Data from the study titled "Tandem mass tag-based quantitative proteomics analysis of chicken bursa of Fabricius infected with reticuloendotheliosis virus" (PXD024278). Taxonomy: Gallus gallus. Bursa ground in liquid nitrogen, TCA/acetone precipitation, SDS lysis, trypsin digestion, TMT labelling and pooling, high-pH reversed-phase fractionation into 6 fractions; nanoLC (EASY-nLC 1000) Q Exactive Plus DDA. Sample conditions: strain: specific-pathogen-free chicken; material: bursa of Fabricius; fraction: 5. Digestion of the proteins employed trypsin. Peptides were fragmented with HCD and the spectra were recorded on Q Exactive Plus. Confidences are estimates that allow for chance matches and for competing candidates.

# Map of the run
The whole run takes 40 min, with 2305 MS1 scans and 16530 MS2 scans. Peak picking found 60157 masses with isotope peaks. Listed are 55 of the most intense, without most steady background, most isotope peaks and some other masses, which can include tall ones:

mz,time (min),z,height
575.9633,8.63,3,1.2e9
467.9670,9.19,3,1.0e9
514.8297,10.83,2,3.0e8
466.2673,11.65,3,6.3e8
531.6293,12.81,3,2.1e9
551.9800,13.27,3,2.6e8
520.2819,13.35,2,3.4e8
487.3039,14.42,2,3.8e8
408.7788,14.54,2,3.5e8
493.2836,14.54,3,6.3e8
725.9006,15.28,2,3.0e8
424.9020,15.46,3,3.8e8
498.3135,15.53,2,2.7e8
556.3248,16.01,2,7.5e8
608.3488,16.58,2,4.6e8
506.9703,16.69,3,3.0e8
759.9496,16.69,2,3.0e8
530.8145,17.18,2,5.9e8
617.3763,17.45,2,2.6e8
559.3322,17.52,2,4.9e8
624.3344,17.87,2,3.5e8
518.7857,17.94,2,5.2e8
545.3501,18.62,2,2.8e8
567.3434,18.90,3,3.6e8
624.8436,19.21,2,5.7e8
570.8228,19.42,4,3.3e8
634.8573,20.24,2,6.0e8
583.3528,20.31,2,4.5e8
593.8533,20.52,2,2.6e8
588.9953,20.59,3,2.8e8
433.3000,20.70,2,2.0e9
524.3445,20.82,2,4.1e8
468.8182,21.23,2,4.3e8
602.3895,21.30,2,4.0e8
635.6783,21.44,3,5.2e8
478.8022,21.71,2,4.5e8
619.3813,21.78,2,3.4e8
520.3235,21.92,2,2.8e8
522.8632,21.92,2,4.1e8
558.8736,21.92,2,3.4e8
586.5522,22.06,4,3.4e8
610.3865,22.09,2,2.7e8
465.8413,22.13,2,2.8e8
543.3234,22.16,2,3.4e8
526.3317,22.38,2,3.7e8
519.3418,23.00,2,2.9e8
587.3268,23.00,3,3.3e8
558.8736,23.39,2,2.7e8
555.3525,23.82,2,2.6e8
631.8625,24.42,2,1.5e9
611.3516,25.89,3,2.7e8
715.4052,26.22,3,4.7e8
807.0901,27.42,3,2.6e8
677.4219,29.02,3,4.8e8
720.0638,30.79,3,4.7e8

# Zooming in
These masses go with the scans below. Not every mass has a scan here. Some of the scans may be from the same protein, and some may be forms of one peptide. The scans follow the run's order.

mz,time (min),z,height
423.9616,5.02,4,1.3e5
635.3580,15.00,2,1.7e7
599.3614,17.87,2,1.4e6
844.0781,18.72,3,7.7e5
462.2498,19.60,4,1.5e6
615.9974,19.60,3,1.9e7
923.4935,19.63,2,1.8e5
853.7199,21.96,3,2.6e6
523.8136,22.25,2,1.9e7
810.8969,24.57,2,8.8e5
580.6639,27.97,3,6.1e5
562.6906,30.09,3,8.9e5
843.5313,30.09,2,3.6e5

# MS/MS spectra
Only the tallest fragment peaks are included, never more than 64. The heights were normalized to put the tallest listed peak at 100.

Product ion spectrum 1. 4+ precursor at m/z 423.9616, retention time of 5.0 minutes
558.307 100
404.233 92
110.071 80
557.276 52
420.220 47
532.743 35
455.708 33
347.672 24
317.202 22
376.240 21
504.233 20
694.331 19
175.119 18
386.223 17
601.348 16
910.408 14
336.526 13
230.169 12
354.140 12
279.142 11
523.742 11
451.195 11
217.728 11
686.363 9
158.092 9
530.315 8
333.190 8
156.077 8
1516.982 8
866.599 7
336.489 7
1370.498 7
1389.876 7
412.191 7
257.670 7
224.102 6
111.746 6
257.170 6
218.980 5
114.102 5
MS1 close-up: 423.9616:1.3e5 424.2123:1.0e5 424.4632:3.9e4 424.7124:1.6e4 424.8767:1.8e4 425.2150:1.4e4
Labelled peaks: 175.12 (y_1+ +R), 333.19 (y_3+ +AS), 420.22 (y_4+ +S), 557.28 (y_5+ +H), 279.14 (y_5++), 694.33 (y_6+ +H), 347.67 (y_6++), 412.19 (y_7++ +E), 910.41 (y_8+ +S), 455.71 (y_8++), 504.23 (y_9++ +P), 336.49 (y_9+++), 532.74 (y_10++ +G), 317.20 (b_1+ +(+229.16)-S), 404.23 (b_2+ +S), 558.31 (b_4+ +PG), 686.36 (b_6+ +AG), 158.09 (y_1-NH3+), 523.74 (y_10-H2O++), 386.22 (b_2-H2O+), 376.24 (a_2+), 530.32 (a_4+), 354.14 (internal SEH), 451.20 (internal PSEH), 110.07 (imm H), 230.17 (intact tag)
Interpretation: (+229.16)-SSPGAGPSEHHSASR, near certain, 99%
From: [histone H3]-dimethyl-L-lysine(36) demethylase (KDM2A, A0A1D5NW01)

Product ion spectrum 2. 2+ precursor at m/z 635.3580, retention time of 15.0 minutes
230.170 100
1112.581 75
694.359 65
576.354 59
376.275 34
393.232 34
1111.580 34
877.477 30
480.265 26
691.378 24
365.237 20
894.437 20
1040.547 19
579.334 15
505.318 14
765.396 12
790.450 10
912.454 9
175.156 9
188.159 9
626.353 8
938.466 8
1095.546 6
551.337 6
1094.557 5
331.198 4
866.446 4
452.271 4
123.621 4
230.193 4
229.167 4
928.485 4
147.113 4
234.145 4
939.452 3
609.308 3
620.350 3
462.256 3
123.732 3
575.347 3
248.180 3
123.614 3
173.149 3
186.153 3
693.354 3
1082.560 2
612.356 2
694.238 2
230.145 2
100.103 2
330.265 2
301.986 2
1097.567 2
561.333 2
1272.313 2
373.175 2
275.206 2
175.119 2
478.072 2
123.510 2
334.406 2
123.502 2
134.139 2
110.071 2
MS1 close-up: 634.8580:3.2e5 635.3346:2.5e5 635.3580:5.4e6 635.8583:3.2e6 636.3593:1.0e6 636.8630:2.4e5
Labelled peaks: 376.28 (y_1+ +K(+229.16)), 505.32 (y_2+ +E), 576.35 (y_3+ +A), 691.38 (y_4+ +D), 790.45 (y_5+ +V), 877.48 (y_6+ +S), 393.23 (b_1+ +(+229.16)-Y), 480.27 (b_2+ +S), 579.33 (b_3+ +V), 694.36 (b_4+ +D), 765.40 (b_5+ +A), 894.44 (b_6+ +E), 462.26 (b_2-H2O+), 365.24 (a_1+), 452.27 (a_2+), 551.34 (a_3+), 866.45 (a_6+), 626.35 (parent-H2O++), 230.17 (intact tag)
Interpretation: (+229.16)-YSVDAEK(+229.16), near certain, 99%
From: Cohesin subunit SA (STAG2, A0A8V0YJI9)

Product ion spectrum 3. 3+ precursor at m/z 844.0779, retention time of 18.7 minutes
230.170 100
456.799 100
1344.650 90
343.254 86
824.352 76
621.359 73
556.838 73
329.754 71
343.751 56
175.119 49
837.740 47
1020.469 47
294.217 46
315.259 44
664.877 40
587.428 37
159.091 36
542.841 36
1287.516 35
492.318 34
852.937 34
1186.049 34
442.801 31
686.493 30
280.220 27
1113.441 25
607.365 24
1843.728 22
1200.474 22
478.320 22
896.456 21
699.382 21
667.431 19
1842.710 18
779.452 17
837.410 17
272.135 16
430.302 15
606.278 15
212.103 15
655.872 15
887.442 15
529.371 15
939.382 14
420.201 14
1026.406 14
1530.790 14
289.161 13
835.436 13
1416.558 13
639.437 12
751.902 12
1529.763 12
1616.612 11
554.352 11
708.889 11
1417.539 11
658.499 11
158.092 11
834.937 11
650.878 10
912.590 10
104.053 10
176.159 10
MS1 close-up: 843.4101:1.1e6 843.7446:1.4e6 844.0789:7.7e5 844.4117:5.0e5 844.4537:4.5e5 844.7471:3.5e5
Labelled peaks: 175.12 (y_1+ +R), 289.16 (y_2+ +N), 420.20 (y_3+ +M), 606.28 (y_4+ +W), 824.35 (y_6+ +SM), 939.38 (y_7+ +D), 1026.41 (y_8+ +S), 1113.44 (y_9+ +S), 1200.47 (y_10+ +S), 1287.52 (y_11+ +S), 1416.56 (y_12+ +E), 1842.71 (y_16+), 587.43 (b_1+ +(+229.16)-K(+229.16)), 294.22 (b_1++), 686.49 (b_2+ +V), 343.75 (b_2++), 912.59 (b_4+ +PE), 456.80 (b_4++), 492.32 (b_5++ +A), 556.84 (b_6++ +E), 621.36 (b_7++ +E), 664.88 (b_8++ +S), 751.90 (b_10++ +SS), 852.94 (b_12++ +SD), 896.46 (b_13++ +S), 158.09 (y_1-NH3+), 272.14 (y_2-NH3+), 655.87 (b_8-H2O++), 699.38 (b_9-H2O++), 887.44 (b_13-H2O++), 658.50 (a_2+), 837.41 (parent-H2O+++), 837.74 (parent-NH3+++), 104.05 (imm M), 159.09 (imm W), 230.17 (intact tag), 1843.73 (y_16+ isotope)
Interpretation: (+229.16)-K(+229.16)VPEAEESSSSDSMWMNR selected as M+2, near certain, 99%
From: Cohesin subunit SA (STAG2, A0A8V0YJI9)

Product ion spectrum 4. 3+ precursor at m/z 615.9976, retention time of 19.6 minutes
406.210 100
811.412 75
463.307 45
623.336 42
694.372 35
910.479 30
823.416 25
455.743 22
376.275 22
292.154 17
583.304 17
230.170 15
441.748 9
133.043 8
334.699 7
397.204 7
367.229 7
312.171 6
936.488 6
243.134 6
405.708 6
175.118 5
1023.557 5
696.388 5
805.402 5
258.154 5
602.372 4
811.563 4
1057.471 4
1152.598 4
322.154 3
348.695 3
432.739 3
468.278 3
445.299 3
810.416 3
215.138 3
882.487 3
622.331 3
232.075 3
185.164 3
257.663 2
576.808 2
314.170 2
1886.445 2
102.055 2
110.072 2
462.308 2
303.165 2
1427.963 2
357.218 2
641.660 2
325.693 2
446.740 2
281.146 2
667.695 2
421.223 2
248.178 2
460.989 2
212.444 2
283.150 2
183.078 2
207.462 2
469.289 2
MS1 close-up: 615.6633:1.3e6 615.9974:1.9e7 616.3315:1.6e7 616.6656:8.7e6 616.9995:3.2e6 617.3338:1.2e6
Labelled peaks: 376.28 (y_1+ +K(+229.16)), 463.31 (y_2+ +S), 623.34 (y_3+ +C(+57.02)), 312.17 (y_3++), 694.37 (y_4+ +A), 823.42 (y_5+ +E), 936.49 (y_6+ +L), 367.23 (b_1+ +(+229.16)-H), 468.28 (b_2+ +T), 583.30 (b_3+ +D), 292.15 (b_3++), 696.39 (b_4+ +I), 348.70 (b_4++), 811.41 (b_5+ +D), 406.21 (b_5++), 910.48 (b_6+ +V), 455.74 (b_6++), 1023.56 (b_7+ +L), 1152.60 (b_8+ +E), 576.81 (b_8++), 445.30 (y_2-H2O+), 303.17 (y_3-H2O++), 805.40 (y_5-H2O+), 283.15 (b_3-H2O++), 397.20 (b_5-H2O++), 446.74 (b_6-H2O++), 882.49 (a_6+), 215.14 (internal LE-CO), 232.08 (internal AC(+57.02)), 243.13 (internal LE), 314.17 (internal LEA), 102.06 (imm E), 110.07 (imm H), 133.04 (imm C(cam)), 230.17 (intact tag)
Interpretation: (+229.16)-HTDIDVLEAC(+57.02)SK(+229.16), near certain, 99%
From: Cohesin subunit SA (STAG2, A0A8V0YJI9)

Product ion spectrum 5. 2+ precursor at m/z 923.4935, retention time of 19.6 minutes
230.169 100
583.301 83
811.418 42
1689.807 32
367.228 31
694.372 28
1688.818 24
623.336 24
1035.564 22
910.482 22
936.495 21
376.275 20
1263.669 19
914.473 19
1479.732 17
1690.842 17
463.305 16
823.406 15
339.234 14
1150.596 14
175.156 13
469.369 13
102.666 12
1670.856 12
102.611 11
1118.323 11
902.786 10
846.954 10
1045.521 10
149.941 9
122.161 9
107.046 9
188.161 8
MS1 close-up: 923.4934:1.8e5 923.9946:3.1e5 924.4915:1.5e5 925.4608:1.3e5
Same neutral mass as scan 4, in a different charge state and at about the same time. Recurring here: that scan's b_5+, b_6+, y_1+, y_2+, y_3+, y_4+, y_5+ and y_6+.
Labelled peaks: 376.28 (y_1+ +K(+229.16)), 463.31 (y_2+ +S), 623.34 (y_3+ +C(+57.02)), 694.37 (y_4+ +A), 823.41 (y_5+ +E), 936.50 (y_6+ +L), 1035.56 (y_7+ +V), 1150.60 (y_8+ +D), 1263.67 (y_9+ +I), 1479.73 (y_11+ +TD), 367.23 (b_1+ +(+229.16)-H), 583.30 (b_3+ +TD), 811.42 (b_5+ +ID), 910.48 (b_6+ +V), 339.23 (a_1+), 914.47 (parent-H2O++), 230.17 (intact tag)
Interpretation: (+229.16)-HTDIDVLEAC(+57.02)SK(+229.16), near certain, 99%
From: Cohesin subunit SA (STAG2, A0A8V0YJI9)

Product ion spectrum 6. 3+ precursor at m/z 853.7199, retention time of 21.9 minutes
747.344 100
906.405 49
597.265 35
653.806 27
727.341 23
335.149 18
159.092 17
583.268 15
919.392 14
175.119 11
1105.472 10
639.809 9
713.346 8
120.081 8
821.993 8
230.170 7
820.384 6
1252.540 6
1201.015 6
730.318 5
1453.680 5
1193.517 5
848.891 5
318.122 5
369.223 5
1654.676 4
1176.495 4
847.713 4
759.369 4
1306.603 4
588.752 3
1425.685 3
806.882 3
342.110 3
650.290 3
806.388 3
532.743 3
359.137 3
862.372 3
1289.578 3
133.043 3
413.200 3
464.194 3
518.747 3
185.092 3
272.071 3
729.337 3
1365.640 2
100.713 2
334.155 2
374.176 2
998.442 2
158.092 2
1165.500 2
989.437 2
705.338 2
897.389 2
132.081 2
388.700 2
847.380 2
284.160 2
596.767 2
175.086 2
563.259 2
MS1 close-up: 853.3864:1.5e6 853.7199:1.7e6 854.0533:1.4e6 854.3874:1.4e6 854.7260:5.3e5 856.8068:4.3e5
Labelled peaks: 175.12 (y_1+ +R), 335.15 (y_2+ +C(+57.02)), 464.19 (y_3+ +E), 563.26 (y_4+ +V), 650.29 (y_5+ +S), 747.34 (y_6+ +P), 374.18 (y_6++), 862.37 (y_7+ +D), 919.39 (y_8+ +G), 1105.47 (y_9+ +W), 1252.54 (y_10+ +F), 388.70 (b_4++), 532.74 (b_6++ +C(+57.02)Q), 1193.52 (b_7+ +E), 597.27 (b_7++), 1306.60 (b_8+ +L), 653.81 (b_8++), 1453.68 (b_9+ +F), 727.34 (b_9++), 820.38 (b_10++ +W), 848.89 (b_11++ +G), 906.41 (b_12++ +D), 998.44 (b_14++ +PS), 158.09 (y_1-NH3+), 318.12 (y_2-NH3+), 729.34 (y_6-H2O+), 730.32 (y_6-NH3+), 759.37 (b_4-NH3+), 1176.50 (b_7-NH3+), 588.75 (b_7-NH3++), 1289.58 (b_8-NH3+), 989.44 (b_14-H2O++), 1425.69 (a_9+), 847.38 (parent-H2O+++), 847.71 (parent-NH3+++), 185.09 (internal PS), 284.16 (internal PSV), 334.16 (internal FW), 359.14 (internal WGD), 413.20 (internal PSVE), 120.08 (imm F), 133.04 (imm C(cam)), 159.09 (imm W), 230.17 (intact tag)
Interpretation: (+229.16)-TC(+57.02)REC(+57.02)QELFWGDPSVEC(+57.02)R selected as M+1, near certain, 99%
From: Laminin subunit beta-1 (LAMB1, A0A8V0Y380)

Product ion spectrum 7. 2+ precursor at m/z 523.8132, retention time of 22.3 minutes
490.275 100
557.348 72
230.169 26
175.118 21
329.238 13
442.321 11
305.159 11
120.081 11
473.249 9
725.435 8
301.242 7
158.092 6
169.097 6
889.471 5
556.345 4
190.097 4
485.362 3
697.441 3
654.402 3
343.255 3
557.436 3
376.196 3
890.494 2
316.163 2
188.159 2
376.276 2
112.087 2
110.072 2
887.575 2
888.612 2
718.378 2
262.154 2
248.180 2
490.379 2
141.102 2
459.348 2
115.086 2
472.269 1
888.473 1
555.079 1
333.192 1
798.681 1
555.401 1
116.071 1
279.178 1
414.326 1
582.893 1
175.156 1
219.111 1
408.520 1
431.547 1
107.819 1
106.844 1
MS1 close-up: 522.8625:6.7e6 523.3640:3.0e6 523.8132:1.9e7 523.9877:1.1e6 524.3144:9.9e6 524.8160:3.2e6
Labelled peaks: 175.12 (y_1+ +R), 490.28 (y_4+ +PAF), 329.24 (b_1+ +(+229.16)-V), 442.32 (b_2+ +L), 557.35 (b_3+ +D), 654.40 (b_4+ +P), 725.44 (b_5+ +A), 158.09 (y_1-NH3+), 305.16 (y_2-NH3+), 376.20 (y_3-NH3+), 472.27 (y_4-H2O+), 473.25 (y_4-NH3+), 301.24 (a_1+), 414.33 (a_2+), 697.44 (a_5+), 141.10 (internal PA-CO), 169.10 (internal PA), 219.11 (internal AF), 316.16 (internal PAF), 112.09 (imm R-NH3), 120.08 (imm F), 230.17 (intact tag)
Interpretation: (+229.16)-VLDPAFR, near certain, 99%
From: Laminin subunit beta-1 (LAMB1, A0A8V0Y380)

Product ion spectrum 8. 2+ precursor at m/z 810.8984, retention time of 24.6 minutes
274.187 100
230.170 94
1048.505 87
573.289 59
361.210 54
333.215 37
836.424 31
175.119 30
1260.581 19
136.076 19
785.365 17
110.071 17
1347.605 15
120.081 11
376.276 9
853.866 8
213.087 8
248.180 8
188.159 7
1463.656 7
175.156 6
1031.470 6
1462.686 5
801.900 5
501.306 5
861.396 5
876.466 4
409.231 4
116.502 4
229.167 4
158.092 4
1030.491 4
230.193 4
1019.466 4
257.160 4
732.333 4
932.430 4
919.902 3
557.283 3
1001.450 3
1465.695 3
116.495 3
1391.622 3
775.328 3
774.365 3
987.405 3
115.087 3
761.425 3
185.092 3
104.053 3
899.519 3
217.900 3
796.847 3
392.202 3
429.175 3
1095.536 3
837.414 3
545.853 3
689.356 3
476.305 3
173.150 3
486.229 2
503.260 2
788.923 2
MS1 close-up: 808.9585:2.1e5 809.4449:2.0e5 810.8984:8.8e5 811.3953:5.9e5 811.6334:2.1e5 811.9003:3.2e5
Labelled peaks: 175.12 (y_1+ +R), 274.19 (y_2+ +V), 503.26 (y_4+ +ND), 689.36 (y_6+ +SV), 836.42 (y_7+ +F), 1048.51 (y_9+ +PD), 1260.58 (y_11+ +PD), 361.21 (b_1+ +(+229.16)-M), 573.29 (b_3+ +PD), 785.37 (b_5+ +PD), 932.43 (b_6+ +F), 1019.47 (b_7+ +S), 1347.61 (b_10+ +VND), 158.09 (y_1-NH3+), 257.16 (y_2-NH3+), 486.23 (y_4-NH3+), 1030.49 (y_9-H2O+), 1031.47 (y_9-NH3+), 1001.45 (b_7-H2O+), 333.22 (a_1+), 185.09 (internal PD-CO), 213.09 (internal PD), 104.05 (imm M), 120.08 (imm F), 230.17 (intact tag)
Interpretation: (+229.16)-MPDPDFSVNDVR, near certain, 99%
From: [histone H3]-dimethyl-L-lysine(36) demethylase (KDM2A, A0A1D5NW01)

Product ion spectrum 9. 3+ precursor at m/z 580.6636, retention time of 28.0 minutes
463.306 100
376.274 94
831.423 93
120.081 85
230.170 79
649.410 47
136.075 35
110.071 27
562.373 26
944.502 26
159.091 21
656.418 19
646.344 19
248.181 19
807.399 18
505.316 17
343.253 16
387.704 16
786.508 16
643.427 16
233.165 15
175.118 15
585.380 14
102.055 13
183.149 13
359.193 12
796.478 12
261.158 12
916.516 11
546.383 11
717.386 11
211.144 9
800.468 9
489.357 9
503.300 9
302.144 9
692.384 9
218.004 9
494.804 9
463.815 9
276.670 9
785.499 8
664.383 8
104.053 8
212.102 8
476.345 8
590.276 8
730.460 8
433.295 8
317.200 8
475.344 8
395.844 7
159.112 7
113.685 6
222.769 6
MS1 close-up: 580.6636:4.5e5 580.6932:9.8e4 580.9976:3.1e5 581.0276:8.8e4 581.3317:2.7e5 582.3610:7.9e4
Labelled peaks: 376.27 (y_1+ +K(+229.16)), 463.31 (y_2+ +S), 562.37 (y_3+ +V), 649.41 (y_4+ +S), 796.48 (y_5+ +F), 317.20 (b_1+ +(+229.16)-S), 646.34 (b_4+ +PTM), 717.39 (b_5+ +A), 831.42 (b_7+ +GG), 944.50 (b_8+ +L), 503.30 (y_8-H2O++), 916.52 (a_8+), 233.17 (internal LF-CO), 261.16 (internal LF), 104.05 (imm M), 120.08 (imm F), 230.17 (intact tag)
Interpretation: (+229.16)-SPTMAGGLFSVSK(+229.16), near certain, 99%
From: Polypeptide N-acetylgalactosaminyltransferase (GALNT12, A0A8V0XT35)

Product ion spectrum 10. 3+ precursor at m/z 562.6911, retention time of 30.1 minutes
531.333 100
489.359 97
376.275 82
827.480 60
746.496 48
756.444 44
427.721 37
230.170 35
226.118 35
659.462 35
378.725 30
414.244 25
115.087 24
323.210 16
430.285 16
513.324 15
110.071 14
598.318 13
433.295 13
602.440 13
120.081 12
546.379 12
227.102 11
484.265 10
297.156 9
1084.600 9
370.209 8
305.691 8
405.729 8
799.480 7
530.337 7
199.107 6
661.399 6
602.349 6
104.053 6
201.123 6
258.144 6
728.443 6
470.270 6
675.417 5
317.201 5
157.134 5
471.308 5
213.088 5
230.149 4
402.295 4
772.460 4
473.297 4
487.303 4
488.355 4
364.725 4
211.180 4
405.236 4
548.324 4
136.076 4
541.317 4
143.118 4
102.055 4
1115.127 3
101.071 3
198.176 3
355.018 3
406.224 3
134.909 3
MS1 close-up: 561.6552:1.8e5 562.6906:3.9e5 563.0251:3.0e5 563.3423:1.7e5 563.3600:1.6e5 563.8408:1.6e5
Labelled peaks: 376.28 (y_1+ +K(+229.16)), 489.36 (y_2+ +I), 602.44 (y_3+ +I), 659.46 (y_4+ +G), 746.50 (y_5+ +S), 317.20 (b_1+ +(+229.16)-S), 430.29 (b_2+ +I), 531.33 (b_3+ +T), 756.44 (b_5+ +PQ), 827.48 (b_6+ +A), 513.32 (b_3-H2O+), 402.30 (a_2+), 728.44 (a_5+), 799.48 (a_6+), 199.11 (internal TP), 201.12 (internal LS), 226.12 (internal PQ), 258.14 (internal LSG), 297.16 (internal PQA), 101.07 (imm Q), 230.17 (intact tag)
Interpretation: (+229.16)-SITPQALSGIIK(+229.16), near certain, 99%
From: [histone H3]-dimethyl-L-lysine(36) demethylase (KDM2A, A0A1D5NW01)

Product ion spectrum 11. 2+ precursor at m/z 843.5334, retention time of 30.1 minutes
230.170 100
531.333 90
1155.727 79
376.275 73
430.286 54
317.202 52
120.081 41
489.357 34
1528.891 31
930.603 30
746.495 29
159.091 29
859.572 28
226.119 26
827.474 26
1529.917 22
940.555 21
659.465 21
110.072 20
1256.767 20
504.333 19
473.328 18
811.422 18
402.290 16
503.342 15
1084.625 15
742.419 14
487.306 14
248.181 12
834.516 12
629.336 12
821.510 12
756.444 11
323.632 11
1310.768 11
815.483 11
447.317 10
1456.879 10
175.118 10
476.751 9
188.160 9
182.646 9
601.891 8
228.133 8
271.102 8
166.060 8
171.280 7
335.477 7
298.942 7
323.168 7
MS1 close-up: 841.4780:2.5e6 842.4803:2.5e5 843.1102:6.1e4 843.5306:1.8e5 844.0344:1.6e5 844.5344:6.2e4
The same neutral mass as scan 10, at another charge and at about the same time. The peaks in common include that scan's b_2+, b_3+, b_5+, b_6+, y_1+, y_2+, y_4+ and y_5+.
Labelled peaks: 376.28 (y_1+ +K(+229.16)), 489.36 (y_2+ +I), 659.47 (y_4+ +GI), 746.50 (y_5+ +S), 859.57 (y_6+ +L), 930.60 (y_7+ +A), 1155.73 (y_9+ +PQ), 1256.77 (y_10+ +T), 317.20 (b_1+ +(+229.16)-S), 430.29 (b_2+ +I), 531.33 (b_3+ +T), 756.44 (b_5+ +PQ), 827.47 (b_6+ +A), 940.56 (b_7+ +L), 1084.63 (b_9+ +SG), 1310.77 (b_11+ +II), 402.29 (a_2+), 503.34 (a_3+), 834.52 (parent-H2O++), 226.12 (internal PQ), 230.17 (intact tag)
Interpretation: (+229.16)-SITPQALSGIIK(+229.16), near certain, 99%
From: [histone H3]-dimethyl-L-lysine(36) demethylase (KDM2A, A0A1D5NW01)

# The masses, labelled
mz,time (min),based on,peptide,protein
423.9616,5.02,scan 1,(+229.16)-SSPGAGPSEHHSASR,KDM2A
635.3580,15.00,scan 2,(+229.16)-YSVDAEK(+229.16),STAG2
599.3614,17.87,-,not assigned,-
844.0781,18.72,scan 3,(+229.16)-K(+229.16)VPEAEESSSSDSMWMNR selected as M+2,STAG2
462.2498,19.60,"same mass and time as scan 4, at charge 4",(+229.16)-HTDIDVLEAC(+57.02)SK(+229.16),STAG2
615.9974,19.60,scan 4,(+229.16)-HTDIDVLEAC(+57.02)SK(+229.16),STAG2
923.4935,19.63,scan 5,(+229.16)-HTDIDVLEAC(+57.02)SK(+229.16),STAG2
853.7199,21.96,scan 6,(+229.16)-TC(+57.02)REC(+57.02)QELFWGDPSVEC(+57.02)R selected as M+1,LAMB1
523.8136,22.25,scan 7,(+229.16)-VLDPAFR,LAMB1
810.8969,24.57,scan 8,(+229.16)-MPDPDFSVNDVR,KDM2A
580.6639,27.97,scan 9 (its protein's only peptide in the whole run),(+229.16)-SPTMAGGLFSVSK(+229.16),GALNT12 (rests on one peptide)
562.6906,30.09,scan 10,(+229.16)-SITPQALSGIIK(+229.16),KDM2A
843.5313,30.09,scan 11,(+229.16)-SITPQALSGIIK(+229.16),KDM2A

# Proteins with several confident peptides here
- Scans 1, 8, 10 and 11: 3 peptides of [histone H3]-dimethyl-L-lysine(36) demethylase (KDM2A, A0A1D5NW01). These scans cover residues 125-136, 849-863 and 1050-1061 of its 1272 residues.
- Scans 2, 3, 4 and 5: 3 peptides of Cohesin subunit SA (STAG2, A0A8V0YJI9). These scans cover residues 575-581, 620-631 and 1080-1097 of its 1260 residues.
- Scans 6 and 7: 2 peptides of Laminin subunit beta-1 (LAMB1, A0A8V0Y380). These scans cover residues 207-213 and 1112-1129 of its 1785 residues.